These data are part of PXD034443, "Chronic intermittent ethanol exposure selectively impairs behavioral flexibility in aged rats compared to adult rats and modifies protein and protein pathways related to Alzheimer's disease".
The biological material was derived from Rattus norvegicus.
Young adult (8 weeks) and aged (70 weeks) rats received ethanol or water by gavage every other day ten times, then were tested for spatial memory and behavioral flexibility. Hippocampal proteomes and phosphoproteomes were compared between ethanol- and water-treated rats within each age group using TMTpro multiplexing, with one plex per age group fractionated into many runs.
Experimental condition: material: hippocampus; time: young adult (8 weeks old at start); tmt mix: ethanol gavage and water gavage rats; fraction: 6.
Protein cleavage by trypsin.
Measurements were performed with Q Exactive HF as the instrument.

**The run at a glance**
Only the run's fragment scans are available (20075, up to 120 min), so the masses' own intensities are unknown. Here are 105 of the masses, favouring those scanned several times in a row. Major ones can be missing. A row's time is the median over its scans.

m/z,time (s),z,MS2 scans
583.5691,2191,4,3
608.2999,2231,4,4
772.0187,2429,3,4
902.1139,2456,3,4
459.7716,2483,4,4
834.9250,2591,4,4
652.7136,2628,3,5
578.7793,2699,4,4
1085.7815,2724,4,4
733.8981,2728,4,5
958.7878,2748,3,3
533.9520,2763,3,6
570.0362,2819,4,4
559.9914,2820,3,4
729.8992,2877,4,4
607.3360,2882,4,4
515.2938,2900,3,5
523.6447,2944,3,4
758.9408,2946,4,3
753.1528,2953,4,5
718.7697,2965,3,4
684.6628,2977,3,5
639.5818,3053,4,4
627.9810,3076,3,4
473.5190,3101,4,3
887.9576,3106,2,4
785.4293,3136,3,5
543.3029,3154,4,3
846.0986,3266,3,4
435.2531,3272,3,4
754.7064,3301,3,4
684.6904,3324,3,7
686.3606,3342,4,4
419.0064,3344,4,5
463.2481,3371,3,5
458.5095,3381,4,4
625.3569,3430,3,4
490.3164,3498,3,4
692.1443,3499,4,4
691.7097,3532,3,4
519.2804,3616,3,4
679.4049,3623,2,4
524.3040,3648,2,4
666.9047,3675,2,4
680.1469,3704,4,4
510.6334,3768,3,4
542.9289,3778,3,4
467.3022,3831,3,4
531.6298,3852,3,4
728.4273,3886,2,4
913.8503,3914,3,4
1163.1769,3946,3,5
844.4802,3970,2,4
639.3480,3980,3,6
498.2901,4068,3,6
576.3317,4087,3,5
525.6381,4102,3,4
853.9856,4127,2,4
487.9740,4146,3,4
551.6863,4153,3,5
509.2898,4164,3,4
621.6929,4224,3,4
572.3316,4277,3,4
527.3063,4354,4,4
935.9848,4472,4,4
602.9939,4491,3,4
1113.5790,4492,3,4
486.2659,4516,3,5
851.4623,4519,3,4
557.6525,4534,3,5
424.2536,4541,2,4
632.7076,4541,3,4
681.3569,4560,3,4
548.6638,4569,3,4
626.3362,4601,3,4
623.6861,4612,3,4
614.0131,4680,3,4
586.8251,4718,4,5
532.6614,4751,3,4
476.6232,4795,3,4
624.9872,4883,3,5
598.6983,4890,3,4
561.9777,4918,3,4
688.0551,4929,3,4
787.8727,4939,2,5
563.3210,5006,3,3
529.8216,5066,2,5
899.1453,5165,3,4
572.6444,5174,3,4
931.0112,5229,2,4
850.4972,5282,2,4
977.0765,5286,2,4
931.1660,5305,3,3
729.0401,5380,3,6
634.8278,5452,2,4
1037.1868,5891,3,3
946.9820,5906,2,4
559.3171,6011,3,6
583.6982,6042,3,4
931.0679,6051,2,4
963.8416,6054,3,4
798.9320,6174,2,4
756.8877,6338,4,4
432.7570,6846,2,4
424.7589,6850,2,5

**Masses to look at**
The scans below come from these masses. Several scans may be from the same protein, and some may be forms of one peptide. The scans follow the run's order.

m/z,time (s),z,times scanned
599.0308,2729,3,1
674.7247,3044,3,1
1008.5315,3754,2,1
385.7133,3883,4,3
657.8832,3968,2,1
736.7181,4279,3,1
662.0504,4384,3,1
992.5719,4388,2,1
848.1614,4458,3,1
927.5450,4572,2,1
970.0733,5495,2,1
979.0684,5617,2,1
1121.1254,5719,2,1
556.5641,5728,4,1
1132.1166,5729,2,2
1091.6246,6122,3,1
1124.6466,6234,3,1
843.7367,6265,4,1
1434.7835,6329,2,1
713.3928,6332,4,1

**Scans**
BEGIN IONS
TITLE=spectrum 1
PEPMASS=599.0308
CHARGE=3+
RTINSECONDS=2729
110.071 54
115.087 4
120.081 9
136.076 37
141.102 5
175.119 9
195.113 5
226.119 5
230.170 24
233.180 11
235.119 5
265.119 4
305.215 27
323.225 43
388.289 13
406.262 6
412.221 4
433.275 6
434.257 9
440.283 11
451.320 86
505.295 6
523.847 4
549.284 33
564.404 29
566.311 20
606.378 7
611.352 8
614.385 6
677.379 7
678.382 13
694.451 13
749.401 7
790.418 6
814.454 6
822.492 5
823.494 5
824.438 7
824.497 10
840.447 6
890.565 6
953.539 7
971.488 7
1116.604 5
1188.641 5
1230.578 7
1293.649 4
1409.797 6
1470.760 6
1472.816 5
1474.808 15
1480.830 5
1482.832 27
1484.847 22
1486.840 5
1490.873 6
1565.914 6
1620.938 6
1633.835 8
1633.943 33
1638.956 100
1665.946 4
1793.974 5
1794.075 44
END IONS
Best match: (tmtpro)-TVEDK(tmtpro)YK(tmtpro)
How sure: 98%
Fragment annotation: 451.320: y1 | 614.385: y2 | 523.847: y3++ | 406.262: b1 | 749.401: b4 | 606.378: a3 | 136.076: immonium Y | 305.215: tag ion

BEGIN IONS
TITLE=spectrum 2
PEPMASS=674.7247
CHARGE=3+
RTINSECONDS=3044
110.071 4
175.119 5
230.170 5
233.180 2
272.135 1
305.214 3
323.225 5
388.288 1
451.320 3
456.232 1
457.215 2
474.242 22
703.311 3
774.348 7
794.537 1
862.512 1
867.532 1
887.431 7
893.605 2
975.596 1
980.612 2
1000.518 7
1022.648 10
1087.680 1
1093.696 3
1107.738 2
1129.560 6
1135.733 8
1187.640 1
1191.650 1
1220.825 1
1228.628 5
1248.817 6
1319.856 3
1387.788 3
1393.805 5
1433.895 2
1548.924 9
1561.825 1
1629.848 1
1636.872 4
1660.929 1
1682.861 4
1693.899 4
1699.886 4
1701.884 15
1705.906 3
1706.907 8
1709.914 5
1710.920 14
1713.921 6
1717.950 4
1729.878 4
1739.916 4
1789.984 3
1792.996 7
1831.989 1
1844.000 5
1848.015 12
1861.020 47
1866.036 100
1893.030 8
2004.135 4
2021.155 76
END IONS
Best match: (tmtpro)-GK(tmtpro)VEIIANDQGNR
How sure: 99%
Fragment annotation: 175.119: y1 | 474.242: y4 | 703.311: y6 | 774.348: y7 | 887.431: y8 | 1000.518: y9 | 1129.560: y10 | 1228.628: y11 | 1660.929: y12 | 794.537: b2 | 893.605: b3 | 1022.648: b4 | 1135.733: b5 | 1248.817: b6 | 1319.856: b7 | 1433.895: b8 | 1548.924: b9 | 272.135: y2-NH3 | 456.232: y4-H2O | 457.215: y4-NH3 | 1107.738: a5 | 1220.825: a6 | 305.214: tag ion

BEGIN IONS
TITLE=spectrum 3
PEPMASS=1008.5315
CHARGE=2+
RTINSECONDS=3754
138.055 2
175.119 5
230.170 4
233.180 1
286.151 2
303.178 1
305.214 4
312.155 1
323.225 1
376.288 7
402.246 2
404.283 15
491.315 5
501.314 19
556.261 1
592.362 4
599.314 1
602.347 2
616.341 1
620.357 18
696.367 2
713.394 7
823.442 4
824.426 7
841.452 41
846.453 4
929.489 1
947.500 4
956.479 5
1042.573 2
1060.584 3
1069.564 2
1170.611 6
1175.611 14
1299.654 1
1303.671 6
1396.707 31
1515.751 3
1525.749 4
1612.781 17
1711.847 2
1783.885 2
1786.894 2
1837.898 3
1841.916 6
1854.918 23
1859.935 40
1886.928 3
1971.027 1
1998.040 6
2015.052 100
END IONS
Best match: (tmtpro)-VSEPETIDQPDVVQR
How sure: 99%
Fragment annotation: 175.119: y1 | 303.178: y2 | 402.246: y3 | 501.314: y4 | 616.341: y5 | 713.394: y6 | 841.452: y7 | 956.479: y8 | 1069.564: y9 | 1170.611: y10 | 1299.654: y11 | 1396.707: y12 | 1525.749: y13 | 1612.781: y14 | 404.283: b1 | 491.315: b2 | 620.357: b3 | 846.453: b5 | 947.500: b6 | 1060.584: b7 | 1175.611: b8 | 1303.671: b9 | 1515.751: b11 | 286.151: y2-NH3 | 599.314: y5-NH3 | 696.367: y6-NH3 | 823.442: y7-H2O | 824.426: y7-NH3 | 602.347: b3-H2O | 929.489: b6-H2O | 1042.573: b7-H2O | 376.288: a1 | 592.362: a3 | 312.155: internal PDV | 556.261: internal PETID | 305.214: tag ion

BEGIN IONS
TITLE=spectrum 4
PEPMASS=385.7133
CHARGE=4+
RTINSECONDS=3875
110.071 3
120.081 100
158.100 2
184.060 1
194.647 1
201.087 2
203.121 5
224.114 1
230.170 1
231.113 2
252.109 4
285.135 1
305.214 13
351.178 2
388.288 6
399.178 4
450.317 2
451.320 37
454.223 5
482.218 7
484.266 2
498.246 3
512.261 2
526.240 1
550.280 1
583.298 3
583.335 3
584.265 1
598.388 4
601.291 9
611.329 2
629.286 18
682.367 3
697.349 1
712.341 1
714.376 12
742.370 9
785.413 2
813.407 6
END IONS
Best match: MVNHFIAEFK(tmtpro)
How sure: 99%
Fragment annotation: 451.320: y1 | 598.388: y2 | 231.113: b2 | 482.218: b4 | 629.286: b5 | 742.370: b6 | 813.407: b7 | 203.121: a2 | 454.223: a4 | 601.291: a5 | 714.376: a6 | 785.413: a7 | 201.087: internal AE | 224.114: internal NH-CO | 252.109: internal NH | 285.135: internal HF | 351.178: internal VNH | 399.178: internal NHF | 498.246: internal VNHF | 512.261: internal NHFI | 110.071: immonium H | 120.081: immonium F | 305.214: tag ion

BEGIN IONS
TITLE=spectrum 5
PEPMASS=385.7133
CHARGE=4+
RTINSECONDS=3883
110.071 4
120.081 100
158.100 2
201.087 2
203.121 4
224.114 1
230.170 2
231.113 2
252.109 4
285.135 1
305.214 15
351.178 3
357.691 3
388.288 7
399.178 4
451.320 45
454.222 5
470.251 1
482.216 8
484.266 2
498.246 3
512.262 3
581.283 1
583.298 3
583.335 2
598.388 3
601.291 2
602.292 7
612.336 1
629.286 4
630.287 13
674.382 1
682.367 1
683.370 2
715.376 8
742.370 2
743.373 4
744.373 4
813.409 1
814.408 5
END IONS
The same precursor as scan 4 and at about the same time. The peaks in common include that scan's b2, b4, b5, b6, b7, y1 and y2.
Best match: MVNHFIAEFK(tmtpro)
How sure: 99%
Fragment annotation: 451.320: y1 | 598.388: y2 | 231.113: b2 | 482.216: b4 | 629.286: b5 | 742.370: b6 | 813.409: b7 | 203.121: a2 | 454.222: a4 | 601.291: a5 | 201.087: internal AE | 224.114: internal NH-CO | 252.109: internal NH | 285.135: internal HF | 351.178: internal VNH | 399.178: internal NHF | 498.246: internal VNHF | 512.262: internal NHFI | 110.071: immonium H | 120.081: immonium F | 305.214: tag ion

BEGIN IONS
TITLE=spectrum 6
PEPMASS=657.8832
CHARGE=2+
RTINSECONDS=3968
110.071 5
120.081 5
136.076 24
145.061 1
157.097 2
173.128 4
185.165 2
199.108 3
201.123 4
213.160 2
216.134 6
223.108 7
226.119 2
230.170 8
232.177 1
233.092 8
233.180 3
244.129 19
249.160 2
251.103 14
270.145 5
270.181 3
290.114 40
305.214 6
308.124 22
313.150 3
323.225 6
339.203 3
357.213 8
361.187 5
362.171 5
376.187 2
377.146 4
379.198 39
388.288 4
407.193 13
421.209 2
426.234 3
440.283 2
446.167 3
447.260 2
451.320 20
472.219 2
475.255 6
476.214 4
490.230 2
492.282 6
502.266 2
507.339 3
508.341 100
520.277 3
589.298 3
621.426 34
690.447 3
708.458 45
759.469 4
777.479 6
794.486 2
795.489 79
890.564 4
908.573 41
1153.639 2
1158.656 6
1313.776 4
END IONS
Best match: YSGVLSSIGK(tmtpro)
How sure: 99%
Fragment annotation: 451.320: y1 | 508.341: y2 | 621.426: y3 | 708.458: y4 | 795.489: y5 | 908.573: y6 | 251.103: b2 | 308.124: b3 | 407.193: b4 | 520.277: b5 | 690.447: y4-H2O | 777.479: y5-H2O | 890.564: y6-H2O | 233.092: b2-H2O | 290.114: b3-H2O | 502.266: b5-H2O | 589.298: b6-H2O | 223.108: a2 | 379.198: a4 | 492.282: a5 | 145.061: internal SG | 157.097: internal GV | 173.128: internal LS-CO | 185.165: internal VL-CO | 201.123: internal LS | 213.160: internal VL | 226.119: internal SGV-H2O | 244.129: internal SGV | 270.181: internal GVL | 357.213: internal SGVL | 136.076: immonium Y | 305.214: tag ion

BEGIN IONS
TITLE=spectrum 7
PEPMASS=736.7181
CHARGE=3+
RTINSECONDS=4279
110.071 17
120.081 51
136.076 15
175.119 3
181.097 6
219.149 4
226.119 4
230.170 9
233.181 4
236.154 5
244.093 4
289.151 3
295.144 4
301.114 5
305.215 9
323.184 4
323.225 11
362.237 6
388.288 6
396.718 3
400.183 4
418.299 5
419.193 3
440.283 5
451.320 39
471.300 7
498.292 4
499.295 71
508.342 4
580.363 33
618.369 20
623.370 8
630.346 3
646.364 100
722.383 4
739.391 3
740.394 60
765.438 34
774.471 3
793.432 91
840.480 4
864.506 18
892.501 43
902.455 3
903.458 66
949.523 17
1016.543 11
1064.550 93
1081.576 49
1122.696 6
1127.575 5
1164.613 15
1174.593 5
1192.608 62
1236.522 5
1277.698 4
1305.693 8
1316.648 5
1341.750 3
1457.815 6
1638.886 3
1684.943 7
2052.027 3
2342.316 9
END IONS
Best match: (tmtpro)-GHFFVGDQIYC(cam)EK(tmtpro)
How sure: 99%
Fragment annotation: 451.320: y1 | 580.363: y2 | 740.394: y3 | 903.458: y4 | 1016.543: y5 | 1316.648: y8 | 362.237: b1 | 499.295: b2 | 646.364: b3 | 793.432: b4 | 892.501: b5 | 949.523: b6 | 1064.550: b7 | 1192.608: b8 | 1305.693: b9 | 722.383: y3-H2O | 1127.575: y6-NH3 | 1174.593: b8-H2O | 471.300: a2 | 618.369: a3 | 765.438: a4 | 864.506: a5 | 1164.613: a8 | 1277.698: a9 | 244.093: internal DQ | 295.144: internal FF | 301.114: internal GDQ | 400.183: internal VGDQ | 419.193: internal FVGD | 110.071: immonium H | 120.081: immonium F | 136.076: immonium Y | 305.215: tag ion

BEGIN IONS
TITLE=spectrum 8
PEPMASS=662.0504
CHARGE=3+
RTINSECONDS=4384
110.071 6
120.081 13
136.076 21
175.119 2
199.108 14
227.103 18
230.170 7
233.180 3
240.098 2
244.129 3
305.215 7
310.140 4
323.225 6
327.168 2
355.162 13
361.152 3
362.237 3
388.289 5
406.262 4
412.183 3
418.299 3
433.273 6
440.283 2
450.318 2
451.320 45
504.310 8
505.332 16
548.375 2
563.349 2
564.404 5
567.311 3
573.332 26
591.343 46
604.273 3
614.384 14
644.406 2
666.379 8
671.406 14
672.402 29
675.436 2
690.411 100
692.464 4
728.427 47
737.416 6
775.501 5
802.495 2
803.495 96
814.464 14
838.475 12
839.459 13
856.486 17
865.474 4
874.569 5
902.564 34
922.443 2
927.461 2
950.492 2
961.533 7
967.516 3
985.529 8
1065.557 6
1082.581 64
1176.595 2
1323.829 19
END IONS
Best match: (tmtpro)-GAASVLVPEQGGYK(tmtpro)
How sure: 99%
Fragment annotation: 451.320: y1 | 614.384: y2 | 671.406: y3 | 728.427: y4 | 856.486: y5 | 985.529: y6 | 1082.581: y7 | 362.237: b1 | 433.273: b2 | 504.310: b3 | 591.343: b4 | 690.411: b5 | 803.495: b6 | 902.564: b7 | 839.459: y5-NH3 | 967.516: y6-H2O | 1065.557: y7-NH3 | 573.332: b4-H2O | 672.402: b5-H2O | 563.349: a4 | 775.501: a6 | 874.569: a7 | 199.108: internal PE-CO | 227.103: internal PE | 355.162: internal PEQ | 412.183: internal PEQG | 136.076: immonium Y | 305.215: tag ion

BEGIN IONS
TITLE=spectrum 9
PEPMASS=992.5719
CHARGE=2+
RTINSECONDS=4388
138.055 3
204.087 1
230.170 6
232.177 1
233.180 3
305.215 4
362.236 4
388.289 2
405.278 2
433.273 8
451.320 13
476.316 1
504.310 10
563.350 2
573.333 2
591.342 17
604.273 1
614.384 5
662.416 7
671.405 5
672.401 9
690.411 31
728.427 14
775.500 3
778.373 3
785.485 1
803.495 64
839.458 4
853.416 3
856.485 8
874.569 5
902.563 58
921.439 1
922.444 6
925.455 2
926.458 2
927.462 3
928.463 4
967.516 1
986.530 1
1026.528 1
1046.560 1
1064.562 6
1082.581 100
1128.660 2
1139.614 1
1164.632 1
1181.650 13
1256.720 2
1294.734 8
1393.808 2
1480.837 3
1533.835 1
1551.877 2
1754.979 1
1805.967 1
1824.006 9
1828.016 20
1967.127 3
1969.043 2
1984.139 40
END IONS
Same neutral mass as scan 8, at another charge and at about the same time. Recurring here: scan 8's b6, b7, y1, y2, y3, y4, y5 and y7.
Best match: (tmtpro)-GAASVLVPEQGGYK(tmtpro)
How sure: 99%
Fragment annotation: 451.320: y1 | 614.384: y2 | 671.405: y3 | 728.427: y4 | 856.485: y5 | 1082.581: y7 | 1181.650: y8 | 1294.734: y9 | 1393.808: y10 | 1480.837: y11 | 1551.877: y12 | 362.236: b1 | 433.273: b2 | 504.310: b3 | 591.342: b4 | 690.411: b5 | 803.495: b6 | 902.563: b7 | 1128.660: b9 | 1256.720: b10 | 1533.835: b13 | 839.458: y5-NH3 | 967.516: y6-H2O | 1064.562: y7-H2O | 1164.632: y8-NH3 | 573.333: b4-H2O | 672.401: b5-H2O | 785.485: b6-H2O | 405.278: a2 | 476.316: a3 | 563.350: a4 | 662.416: a5 | 775.500: a6 | 874.569: a7 | 1984.139: precursor | 305.215: tag ion

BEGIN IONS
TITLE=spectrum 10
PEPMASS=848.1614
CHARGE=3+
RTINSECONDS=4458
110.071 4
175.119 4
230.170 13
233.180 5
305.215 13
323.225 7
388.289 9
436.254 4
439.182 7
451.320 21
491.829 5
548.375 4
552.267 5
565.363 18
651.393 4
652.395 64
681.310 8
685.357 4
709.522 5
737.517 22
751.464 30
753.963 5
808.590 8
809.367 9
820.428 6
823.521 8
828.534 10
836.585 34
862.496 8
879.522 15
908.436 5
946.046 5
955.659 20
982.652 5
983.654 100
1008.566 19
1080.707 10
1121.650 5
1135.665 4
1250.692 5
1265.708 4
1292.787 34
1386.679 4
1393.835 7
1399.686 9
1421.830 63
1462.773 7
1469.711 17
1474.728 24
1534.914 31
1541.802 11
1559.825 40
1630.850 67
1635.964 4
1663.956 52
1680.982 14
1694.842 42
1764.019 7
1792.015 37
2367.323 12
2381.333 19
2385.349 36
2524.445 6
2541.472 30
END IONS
Best match: (tmtpro)-K(tmtpro)VFPPDEIEQVSNK(tmtpro)
How sure: 99%
Fragment annotation: 451.320: y1 | 565.363: y2 | 652.395: y3 | 751.464: y4 | 879.522: y5 | 1008.566: y6 | 1121.650: y7 | 1250.692: y8 | 1462.773: y10 | 1559.825: y11 | 737.517: b1 | 836.585: b2 | 983.654: b3 | 1080.707: b4 | 1292.787: b6 | 1421.830: b7 | 1534.914: b8 | 1663.956: b9 | 1792.015: b10 | 946.046: b11++ | 862.496: y5-NH3 | 1541.802: y11-H2O | 709.522: a1 | 808.590: a2 | 955.659: a3 | 1393.835: a7 | 1635.964: a9 | 1764.019: a10 | 439.182: internal PPDE | 552.267: internal PPDEI | 681.310: internal PPDEIE | 305.215: tag ion

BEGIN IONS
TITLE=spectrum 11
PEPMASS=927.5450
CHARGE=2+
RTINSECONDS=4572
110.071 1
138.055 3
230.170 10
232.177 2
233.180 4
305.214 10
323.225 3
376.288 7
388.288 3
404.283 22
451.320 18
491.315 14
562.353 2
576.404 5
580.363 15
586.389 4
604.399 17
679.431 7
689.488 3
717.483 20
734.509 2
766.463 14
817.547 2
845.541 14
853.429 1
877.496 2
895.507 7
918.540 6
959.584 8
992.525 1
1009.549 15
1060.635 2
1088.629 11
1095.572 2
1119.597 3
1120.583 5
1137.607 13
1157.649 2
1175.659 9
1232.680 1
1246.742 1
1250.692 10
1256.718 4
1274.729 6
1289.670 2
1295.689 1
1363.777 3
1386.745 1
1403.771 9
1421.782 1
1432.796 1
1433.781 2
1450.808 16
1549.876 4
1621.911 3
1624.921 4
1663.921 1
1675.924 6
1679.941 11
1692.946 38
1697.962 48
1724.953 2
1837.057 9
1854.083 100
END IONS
Best match: (tmtpro)-VSLLQNESVEK(tmtpro)
How sure: 99%
Fragment annotation: 451.320: y1 | 580.363: y2 | 679.431: y3 | 766.463: y4 | 895.507: y5 | 1009.549: y6 | 1137.607: y7 | 1250.692: y8 | 1363.777: y9 | 1450.808: y10 | 404.283: b1 | 491.315: b2 | 604.399: b3 | 717.483: b4 | 845.541: b5 | 959.584: b6 | 1088.629: b7 | 1175.659: b8 | 1274.729: b9 | 1403.771: b10 | 562.353: y2-H2O | 877.496: y5-H2O | 992.525: y6-NH3 | 1119.597: y7-H2O | 1120.583: y7-NH3 | 1232.680: y8-H2O | 1432.796: y10-H2O | 1433.781: y10-NH3 | 586.389: b3-H2O | 1157.649: b8-H2O | 1256.718: b9-H2O | 1386.745: b10-NH3 | 376.288: a1 | 576.404: a3 | 689.488: a4 | 817.547: a5 | 1060.635: a7 | 918.540: precursor-H2O++ | 1854.083: precursor | 305.214: tag ion

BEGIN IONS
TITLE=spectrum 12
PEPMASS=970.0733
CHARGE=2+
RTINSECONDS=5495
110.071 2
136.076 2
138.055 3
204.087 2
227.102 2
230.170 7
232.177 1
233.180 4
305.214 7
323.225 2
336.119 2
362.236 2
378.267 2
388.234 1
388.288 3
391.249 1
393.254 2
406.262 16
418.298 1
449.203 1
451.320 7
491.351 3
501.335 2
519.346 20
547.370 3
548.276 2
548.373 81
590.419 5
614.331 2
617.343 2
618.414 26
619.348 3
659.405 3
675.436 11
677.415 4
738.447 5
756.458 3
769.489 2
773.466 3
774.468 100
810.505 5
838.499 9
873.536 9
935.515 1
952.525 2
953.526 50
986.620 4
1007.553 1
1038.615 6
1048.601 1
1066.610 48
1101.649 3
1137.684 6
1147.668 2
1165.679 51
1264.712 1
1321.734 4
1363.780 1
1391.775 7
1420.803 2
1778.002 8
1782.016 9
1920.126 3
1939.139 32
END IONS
Best match: (tmtpro)-TLVGYDLVPEPK(tmtpro)
How sure: 99%
Fragment annotation: 451.320: y1 | 548.373: y2 | 677.415: y3 | 774.468: y4 | 873.536: y5 | 986.620: y6 | 1101.649: y7 | 1264.712: y8 | 1321.734: y9 | 1420.803: y10 | 406.262: b1 | 519.346: b2 | 618.414: b3 | 675.436: b4 | 838.499: b5 | 953.526: b6 | 1066.610: b7 | 1165.679: b8 | 1391.775: b10 | 659.405: y3-H2O | 756.458: y4-H2O | 501.335: b2-H2O | 935.515: b6-H2O | 1048.601: b7-H2O | 1147.668: b8-H2O | 378.267: a1 | 491.351: a2 | 590.419: a3 | 810.505: a5 | 1038.615: a7 | 1137.684: a8 | 1363.780: a10 | 1939.139: precursor | 227.102: internal PE | 336.119: internal GYD | 449.203: internal GYDL | 136.076: immonium Y | 305.214: tag ion

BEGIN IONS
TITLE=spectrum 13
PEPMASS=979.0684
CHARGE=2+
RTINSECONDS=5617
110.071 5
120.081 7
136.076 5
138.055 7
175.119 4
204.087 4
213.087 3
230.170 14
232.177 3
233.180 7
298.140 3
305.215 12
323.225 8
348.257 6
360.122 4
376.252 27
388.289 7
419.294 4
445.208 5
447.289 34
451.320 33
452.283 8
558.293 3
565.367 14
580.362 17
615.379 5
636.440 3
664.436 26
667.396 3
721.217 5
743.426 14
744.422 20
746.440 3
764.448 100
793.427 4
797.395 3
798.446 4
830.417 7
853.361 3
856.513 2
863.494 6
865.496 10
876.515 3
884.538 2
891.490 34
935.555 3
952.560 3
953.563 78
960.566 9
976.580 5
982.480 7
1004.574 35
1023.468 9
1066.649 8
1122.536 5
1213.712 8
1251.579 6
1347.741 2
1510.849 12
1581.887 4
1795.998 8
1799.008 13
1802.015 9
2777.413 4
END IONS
Best match: (tmtpro)-AAPAEFIPLYEK(tmtpro)
How sure: 99%
Fragment annotation: 451.320: y1 | 580.362: y2 | 743.426: y3 | 856.513: y4 | 953.563: y5 | 1066.649: y6 | 1213.712: y7 | 1510.849: y10 | 1581.887: y11 | 376.252: b1 | 447.289: b2 | 615.379: b4 | 744.422: b5 | 891.490: b6 | 1004.574: b7 | 935.555: y5-H2O | 348.257: a1 | 419.294: a2 | 863.494: a6 | 976.580: a7 | 298.140: internal PAE | 445.208: internal PAEF | 558.293: internal PAEFI | 120.081: immonium F | 136.076: immonium Y | 305.215: tag ion

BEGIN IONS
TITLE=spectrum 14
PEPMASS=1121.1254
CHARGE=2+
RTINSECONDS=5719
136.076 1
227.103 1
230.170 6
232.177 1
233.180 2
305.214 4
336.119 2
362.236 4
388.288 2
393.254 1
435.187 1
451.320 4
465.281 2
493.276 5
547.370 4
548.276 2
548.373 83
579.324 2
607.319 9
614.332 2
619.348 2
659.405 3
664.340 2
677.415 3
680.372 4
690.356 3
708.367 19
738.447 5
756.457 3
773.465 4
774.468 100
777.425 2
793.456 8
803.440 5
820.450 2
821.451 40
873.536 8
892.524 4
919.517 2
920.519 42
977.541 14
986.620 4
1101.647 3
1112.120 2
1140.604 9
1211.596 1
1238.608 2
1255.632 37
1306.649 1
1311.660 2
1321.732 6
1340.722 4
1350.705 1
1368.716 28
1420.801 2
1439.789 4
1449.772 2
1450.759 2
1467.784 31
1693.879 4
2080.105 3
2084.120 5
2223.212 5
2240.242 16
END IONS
Compared with scan 12, this peptide measures about 302.10 Da heavier. Shared peaks include that scan's y2, y3, y4, y5, y6, y7, y9 and y10. Moved by the same mass: scan 12's b1 to 708.367 (b4 here), b2 to 821.451 (b5 here), b3 to 920.519 (b6 here), b4 to 977.541 (b7 here), b5 to 1140.604 (b8 here).
Best match: (tmtpro)-GMNTLVGYDLVPEPK(tmtpro)
How sure: 99%
Fragment annotation: 451.320: y1 | 548.373: y2 | 677.415: y3 | 774.468: y4 | 873.536: y5 | 986.620: y6 | 1101.647: y7 | 1321.732: y9 | 1420.801: y10 | 362.236: b1 | 493.276: b2 | 607.319: b3 | 708.367: b4 | 821.451: b5 | 920.519: b6 | 977.541: b7 | 1140.604: b8 | 1255.632: b9 | 1368.716: b10 | 1467.784: b11 | 1693.879: b13 | 659.405: y3-H2O | 756.457: y4-H2O | 690.356: b4-H2O | 803.440: b5-H2O | 1238.608: b9-NH3 | 1350.705: b10-H2O | 1449.772: b11-H2O | 1450.759: b11-NH3 | 465.281: a2 | 579.324: a3 | 680.372: a4 | 793.456: a5 | 892.524: a6 | 1340.722: a10 | 1439.789: a11 | 1112.120: precursor-H2O++ | 227.103: internal PE | 336.119: internal GYD | 435.187: internal VGYD | 136.076: immonium Y | 305.214: tag ion

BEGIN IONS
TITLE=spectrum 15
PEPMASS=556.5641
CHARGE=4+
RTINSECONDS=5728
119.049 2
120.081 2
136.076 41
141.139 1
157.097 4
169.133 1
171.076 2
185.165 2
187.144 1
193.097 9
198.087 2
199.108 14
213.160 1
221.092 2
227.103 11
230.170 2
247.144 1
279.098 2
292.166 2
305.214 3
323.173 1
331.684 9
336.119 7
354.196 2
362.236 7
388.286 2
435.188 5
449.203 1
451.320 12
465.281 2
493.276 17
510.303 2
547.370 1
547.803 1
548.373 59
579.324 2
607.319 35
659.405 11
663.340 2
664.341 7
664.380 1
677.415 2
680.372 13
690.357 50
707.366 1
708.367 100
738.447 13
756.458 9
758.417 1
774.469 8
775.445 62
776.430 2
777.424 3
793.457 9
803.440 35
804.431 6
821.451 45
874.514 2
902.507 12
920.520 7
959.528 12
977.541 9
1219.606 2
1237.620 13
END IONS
Against scan 14, this peptide measures about 18.01 Da lighter. Shared peaks include scan 14's b4, b5, b6, b7, y1, y2, y3 and y4. Moved by the same mass: that scan's b9 to 1237.620.
Best match: (tmtpro)-GMNTLVGYD(-h2o)LVPEPK(tmtpro)
How sure: 85%
Not ruled out: something unlisted 15%
Fragment annotation: 451.320: y1 | 548.373: y2 | 677.415: y3 | 774.469: y4 | 362.236: b1 | 493.276: b2 | 607.319: b3 | 708.367: b4 | 821.451: b5 | 920.520: b6 | 977.541: b7 | 1237.620: b9 | 659.405: y3-H2O | 756.458: y4-H2O | 690.357: b4-H2O | 803.440: b5-H2O | 804.431: b5-NH3 | 902.507: b6-H2O | 959.528: b7-H2O | 1219.606: b9-H2O | 465.281: a2 | 579.324: a3 | 680.372: a4 | 793.457: a5 | 157.097: internal VG | 185.165: internal LV-CO | 193.097: internal GY-CO | 199.108: internal PE-CO | 213.160: internal LV | 221.092: internal GY | 227.103: internal PE | 136.076: immonium Y | 305.214: tag ion

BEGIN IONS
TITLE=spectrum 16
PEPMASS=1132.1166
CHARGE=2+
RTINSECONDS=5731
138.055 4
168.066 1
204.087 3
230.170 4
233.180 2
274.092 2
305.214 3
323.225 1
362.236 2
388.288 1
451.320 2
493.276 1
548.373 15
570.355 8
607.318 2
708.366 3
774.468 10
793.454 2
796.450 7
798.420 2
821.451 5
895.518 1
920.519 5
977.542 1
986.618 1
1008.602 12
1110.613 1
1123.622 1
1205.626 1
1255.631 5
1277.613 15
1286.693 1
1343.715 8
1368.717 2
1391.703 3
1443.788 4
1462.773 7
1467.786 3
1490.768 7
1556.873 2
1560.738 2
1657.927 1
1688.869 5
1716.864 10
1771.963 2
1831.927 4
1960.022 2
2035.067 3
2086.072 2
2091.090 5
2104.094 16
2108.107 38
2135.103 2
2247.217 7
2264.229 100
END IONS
Against scan 14, the neutral mass is about 21.98 Da heavier. Recurring here: that scan's b5, b6, b7, b9, b10, b11, y1 and y2. Shifted by that mass: scan 14's y4 to 796.450, y5 to 895.518, y6 to 1008.602, y7 to 1123.622, y9 to 1343.715.
Best match: (tmtpro)-GMNTLVGYDLVPEPK(tmtpro) with a sodium ion in place of a proton (+21.982 Da); the site is not settled
How sure: 90%
Fragment annotation: 451.320: y1 | 548.373: y2 | 796.450: y4 | 895.518: y5 | 1008.602: y6 | 1123.622: y7 | 1286.693: y8 | 1343.715: y9 | 362.236: b1 | 493.276: b2 | 607.318: b3 | 708.366: b4 | 821.451: b5 | 920.519: b6 | 977.542: b7 | 1255.631: b9 | 1368.717: b10 | 1467.786: b11 | 793.454: a5 | 305.214: tag ion

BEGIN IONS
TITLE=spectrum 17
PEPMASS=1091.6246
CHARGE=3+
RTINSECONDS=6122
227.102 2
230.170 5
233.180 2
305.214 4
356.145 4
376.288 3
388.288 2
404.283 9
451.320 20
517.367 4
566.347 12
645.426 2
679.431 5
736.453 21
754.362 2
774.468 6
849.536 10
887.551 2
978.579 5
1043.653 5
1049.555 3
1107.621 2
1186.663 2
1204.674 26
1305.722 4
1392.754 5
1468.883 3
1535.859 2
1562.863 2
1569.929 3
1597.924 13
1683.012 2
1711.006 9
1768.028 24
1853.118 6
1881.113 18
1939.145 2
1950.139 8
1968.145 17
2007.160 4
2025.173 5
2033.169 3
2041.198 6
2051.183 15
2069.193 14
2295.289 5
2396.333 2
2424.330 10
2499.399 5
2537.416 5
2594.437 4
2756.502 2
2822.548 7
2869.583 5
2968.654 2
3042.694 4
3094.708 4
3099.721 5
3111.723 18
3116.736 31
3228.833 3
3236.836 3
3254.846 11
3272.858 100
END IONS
Best match: (tmtpro)-VIQELRPTLNELGISTPEELGLDK(tmtpro)
How sure: 99%
Fragment annotation: 451.320: y1 | 566.347: y2 | 679.431: y3 | 736.453: y4 | 849.536: y5 | 978.579: y6 | 1107.621: y7 | 1204.674: y8 | 1305.722: y9 | 1392.754: y10 | 1562.863: y12 | 2499.399: y20 | 2756.502: y22 | 2869.583: y23 | 404.283: b1 | 517.367: b2 | 645.426: b3 | 774.468: b4 | 887.551: b5 | 1043.653: b6 | 1468.883: b10 | 1597.924: b11 | 1711.006: b12 | 1768.028: b13 | 1881.113: b14 | 1968.145: b15 | 2069.193: b16 | 2295.289: b18 | 2424.330: b19 | 2537.416: b20 | 2594.437: b21 | 2822.548: b23 | 1186.663: y8-H2O | 1950.139: b15-H2O | 2051.183: b16-H2O | 376.288: a1 | 1569.929: a11 | 1683.012: a12 | 1853.118: a14 | 2041.198: a16 | 2396.333: a19 | 3272.858: precursor | 227.102: internal PE | 356.145: internal PEE | 305.214: tag ion

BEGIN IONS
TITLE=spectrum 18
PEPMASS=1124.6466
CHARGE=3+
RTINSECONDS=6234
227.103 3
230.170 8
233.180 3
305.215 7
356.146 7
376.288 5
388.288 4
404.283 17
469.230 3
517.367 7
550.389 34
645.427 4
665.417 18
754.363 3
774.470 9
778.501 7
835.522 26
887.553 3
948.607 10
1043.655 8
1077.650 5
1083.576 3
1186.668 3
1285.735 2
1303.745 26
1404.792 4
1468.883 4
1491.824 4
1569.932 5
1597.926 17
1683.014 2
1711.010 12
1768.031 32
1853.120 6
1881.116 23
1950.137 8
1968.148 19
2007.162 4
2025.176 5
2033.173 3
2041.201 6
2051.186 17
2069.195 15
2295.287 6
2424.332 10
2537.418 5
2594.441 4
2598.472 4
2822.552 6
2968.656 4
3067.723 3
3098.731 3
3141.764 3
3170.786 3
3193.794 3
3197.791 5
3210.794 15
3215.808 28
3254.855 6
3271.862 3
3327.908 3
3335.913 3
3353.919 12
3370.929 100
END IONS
Relative to scan 17, the neutral mass is about 99.07 Da heavier. Recurring here: scan 17's b14, b15, b16, b18, b19, b20, b21 and b23. Shifted by that mass: that scan's y1 to 550.389 (y2 here), y2 to 665.417 (y3 here), y3 to 778.501 (y4 here), y4 to 835.522 (y5 here), y5 to 948.607 (y6 here).
Best match: (tmtpro)-VIQELRPTLNELGISTPEELGLDK(tmtpro)V
How sure: 99%
Fragment annotation: 550.389: y2 | 665.417: y3 | 778.501: y4 | 835.522: y5 | 948.607: y6 | 1077.650: y7 | 1303.745: y9 | 1404.792: y10 | 1491.824: y11 | 2598.472: y21 | 2968.656: y24 | 404.283: b1 | 517.367: b2 | 645.427: b3 | 774.470: b4 | 887.553: b5 | 1043.655: b6 | 1468.883: b10 | 1597.926: b11 | 1711.010: b12 | 1768.031: b13 | 1881.116: b14 | 1968.148: b15 | 2069.195: b16 | 2295.287: b18 | 2424.332: b19 | 2537.418: b20 | 2594.441: b21 | 2822.552: b23 | 3254.855: b24 | 1285.735: y9-H2O | 1950.137: b15-H2O | 2051.186: b16-H2O | 376.288: a1 | 1569.932: a11 | 1683.014: a12 | 1853.120: a14 | 2041.201: a16 | 227.103: internal PE | 356.146: internal PEE | 469.230: internal PEEL | 305.215: tag ion

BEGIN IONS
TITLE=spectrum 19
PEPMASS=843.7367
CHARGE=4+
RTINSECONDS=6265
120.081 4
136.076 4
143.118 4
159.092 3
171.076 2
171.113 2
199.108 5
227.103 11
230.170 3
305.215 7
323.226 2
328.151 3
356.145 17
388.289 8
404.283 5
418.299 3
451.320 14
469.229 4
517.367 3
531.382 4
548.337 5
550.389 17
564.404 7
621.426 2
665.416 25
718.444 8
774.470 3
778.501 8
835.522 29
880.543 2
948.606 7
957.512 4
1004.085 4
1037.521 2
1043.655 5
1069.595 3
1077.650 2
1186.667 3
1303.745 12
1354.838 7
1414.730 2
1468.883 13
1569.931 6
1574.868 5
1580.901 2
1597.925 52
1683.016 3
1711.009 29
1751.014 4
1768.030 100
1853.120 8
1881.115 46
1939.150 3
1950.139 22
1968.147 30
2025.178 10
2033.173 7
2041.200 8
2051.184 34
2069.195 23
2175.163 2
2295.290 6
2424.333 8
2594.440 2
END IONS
The same neutral mass as scan 18, at another charge. The peaks in common include scan 18's b21, y2, y3, y4, y5, y6, y7 and y9.
Best match: (tmtpro)-VIQELRPTLNELGISTPEELGLDK(tmtpro)V
How sure: 99%
Fragment annotation: 550.389: y2 | 665.416: y3 | 778.501: y4 | 835.522: y5 | 948.606: y6 | 1077.650: y7 | 1303.745: y9 | 404.283: b1 | 517.367: b2 | 774.470: b4 | 1043.655: b6 | 1354.838: b9 | 1468.883: b10 | 1597.925: b11 | 1711.009: b12 | 1768.030: b13 | 1881.115: b14 | 1968.147: b15 | 2069.195: b16 | 2295.290: b18 | 2424.333: b19 | 2594.440: b21 | 1580.901: b11-NH3 | 1751.014: b13-NH3 | 1950.139: b15-H2O | 2051.184: b16-H2O | 1569.931: a11 | 1683.016: a12 | 1853.120: a14 | 2041.200: a16 | 143.118: internal LG-CO | 171.113: internal LG | 199.108: internal PT | 227.103: internal PE | 328.151: internal TPE | 356.145: internal PEE | 469.229: internal PEEL | 548.337: internal DK(tmtpro) | 718.444: internal GLDK(tmtpro) | 305.215: tag ion

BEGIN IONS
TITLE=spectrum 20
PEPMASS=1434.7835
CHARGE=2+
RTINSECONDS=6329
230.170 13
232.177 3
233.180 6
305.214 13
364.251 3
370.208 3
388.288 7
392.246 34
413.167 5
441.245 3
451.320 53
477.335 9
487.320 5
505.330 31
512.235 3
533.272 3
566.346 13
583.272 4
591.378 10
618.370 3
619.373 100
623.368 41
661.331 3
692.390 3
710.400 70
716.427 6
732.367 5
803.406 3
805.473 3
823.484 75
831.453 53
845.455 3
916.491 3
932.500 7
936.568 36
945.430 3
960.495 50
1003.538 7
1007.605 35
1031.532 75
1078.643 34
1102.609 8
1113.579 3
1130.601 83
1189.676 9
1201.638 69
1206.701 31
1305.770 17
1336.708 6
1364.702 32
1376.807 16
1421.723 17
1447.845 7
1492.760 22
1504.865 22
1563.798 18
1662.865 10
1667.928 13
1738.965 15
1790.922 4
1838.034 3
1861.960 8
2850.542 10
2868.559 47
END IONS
Best match: (tmtpro)-SINPDEAVAYGAAVQAAILSGDK(tmtpro)
How sure: 99%
Fragment annotation: 451.320: y1 | 566.346: y2 | 623.368: y3 | 710.400: y4 | 823.484: y5 | 936.568: y6 | 1007.605: y7 | 1078.643: y8 | 1206.701: y9 | 1305.770: y10 | 1376.807: y11 | 1447.845: y12 | 1504.865: y13 | 1667.928: y14 | 1738.965: y15 | 1838.034: y16 | 392.246: b1 | 505.330: b2 | 619.373: b3 | 716.427: b4 | 831.453: b5 | 960.495: b6 | 1031.532: b7 | 1130.601: b8 | 1201.638: b9 | 1364.702: b10 | 1421.723: b11 | 1492.760: b12 | 1563.798: b13 | 1662.865: b14 | 1790.922: b15 | 1861.960: b16 | 692.390: y4-H2O | 805.473: y5-H2O | 1189.676: y9-NH3 | 487.320: b2-H2O | 1113.579: b8-NH3 | 364.251: a1 | 477.335: a2 | 591.378: a3 | 932.500: a6 | 1003.538: a7 | 1102.609: a8 | 1336.708: a10 | 2868.559: precursor | 370.208: internal AAVQ | 413.167: internal PDEA | 512.235: internal PDEAV | 583.272: internal PDEAVA | 305.214: tag ion

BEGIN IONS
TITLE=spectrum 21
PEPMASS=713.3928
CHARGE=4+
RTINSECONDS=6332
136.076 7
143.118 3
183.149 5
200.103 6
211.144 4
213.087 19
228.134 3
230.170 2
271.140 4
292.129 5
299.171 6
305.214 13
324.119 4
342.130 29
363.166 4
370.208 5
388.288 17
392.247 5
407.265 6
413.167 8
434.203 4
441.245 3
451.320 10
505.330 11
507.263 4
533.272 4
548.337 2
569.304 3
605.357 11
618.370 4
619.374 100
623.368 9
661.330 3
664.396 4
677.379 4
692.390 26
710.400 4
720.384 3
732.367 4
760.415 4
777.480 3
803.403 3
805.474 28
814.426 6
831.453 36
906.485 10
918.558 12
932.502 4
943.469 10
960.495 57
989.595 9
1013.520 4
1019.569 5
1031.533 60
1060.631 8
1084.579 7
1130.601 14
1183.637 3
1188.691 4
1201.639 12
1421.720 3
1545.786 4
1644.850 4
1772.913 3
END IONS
Best match: no peptide assigned

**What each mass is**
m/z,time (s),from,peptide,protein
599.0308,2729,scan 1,(tmtpro)-TVEDK(tmtpro)YK(tmtpro),Traf3
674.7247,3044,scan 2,(tmtpro)-GK(tmtpro)VEIIANDQGNR,Hspa8 (or a close relative)
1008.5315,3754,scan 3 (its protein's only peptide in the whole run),(tmtpro)-VSEPETIDQPDVVQR,Arfgef3 (rests on one peptide)
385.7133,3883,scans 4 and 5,MVNHFIAEFK(tmtpro),Hspa8
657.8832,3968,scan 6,YSGVLSSIGK(tmtpro),Mtch1
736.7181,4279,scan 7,(tmtpro)-GHFFVGDQIYC(cam)EK(tmtpro),Pdlim1
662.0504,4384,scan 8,(tmtpro)-GAASVLVPEQGGYK(tmtpro),Traf3
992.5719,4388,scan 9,(tmtpro)-GAASVLVPEQGGYK(tmtpro),Traf3
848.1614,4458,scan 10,(tmtpro)-K(tmtpro)VFPPDEIEQVSNK(tmtpro),Mtch1
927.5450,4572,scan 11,(tmtpro)-VSLLQNESVEK(tmtpro),Traf3
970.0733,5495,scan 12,(tmtpro)-TLVGYDLVPEPK(tmtpro),Cox5a
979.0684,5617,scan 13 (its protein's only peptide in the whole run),(tmtpro)-AAPAEFIPLYEK(tmtpro),Epg5 (rests on one peptide)
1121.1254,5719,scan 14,(tmtpro)-GMNTLVGYDLVPEPK(tmtpro),Cox5a
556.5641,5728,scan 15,(tmtpro)-GMNTLVGYD(-h2o)LVPEPK(tmtpro),Cox5a
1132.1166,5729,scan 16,(tmtpro)-GMNTLVGYDLVPEPK(tmtpro) with a sodium ion in place of a proton (+21.982 Da); the site is not settled,Cox5a
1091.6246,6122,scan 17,(tmtpro)-VIQELRPTLNELGISTPEELGLDK(tmtpro),Cox5a
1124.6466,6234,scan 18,(tmtpro)-VIQELRPTLNELGISTPEELGLDK(tmtpro)V,Cox5a
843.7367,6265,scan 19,(tmtpro)-VIQELRPTLNELGISTPEELGLDK(tmtpro)V,Cox5a
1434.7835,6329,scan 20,(tmtpro)-SINPDEAVAYGAAVQAAILSGDK(tmtpro),Hspa8
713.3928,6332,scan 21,unassigned,-

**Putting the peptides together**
- Scans 1, 8, 9 and 11: 3 peptides of TNF receptor-associated factor (Traf3, A0A0G2K7X2). These scans cover residues 69-82, 88-94 and 316-326 of its 610 residues.
- Scans 2, 4, 5 and 20: 3 peptides of Heat shock cognate 71 kDa protein (Hspa8, P63018). These scans cover residues 24-36, 237-246 and 362-384 of its 646 residues. 1 of the peptides could also come from a close relative.
- Scans 6 and 10: 2 peptides of Mitochondrial carrier homolog 1 (Mtch1, B0BN30). These scans cover residues 171-184 and 233-242 of its 389 residues.
- Scans 12, 14, 15, 16, 17, 18 and 19: 4 peptides of Cytochrome c oxidase subunit 5A, mitochondrial (Cox5a, P11240). These scans cover residues 69-83 and 122-146 of its 146 residues.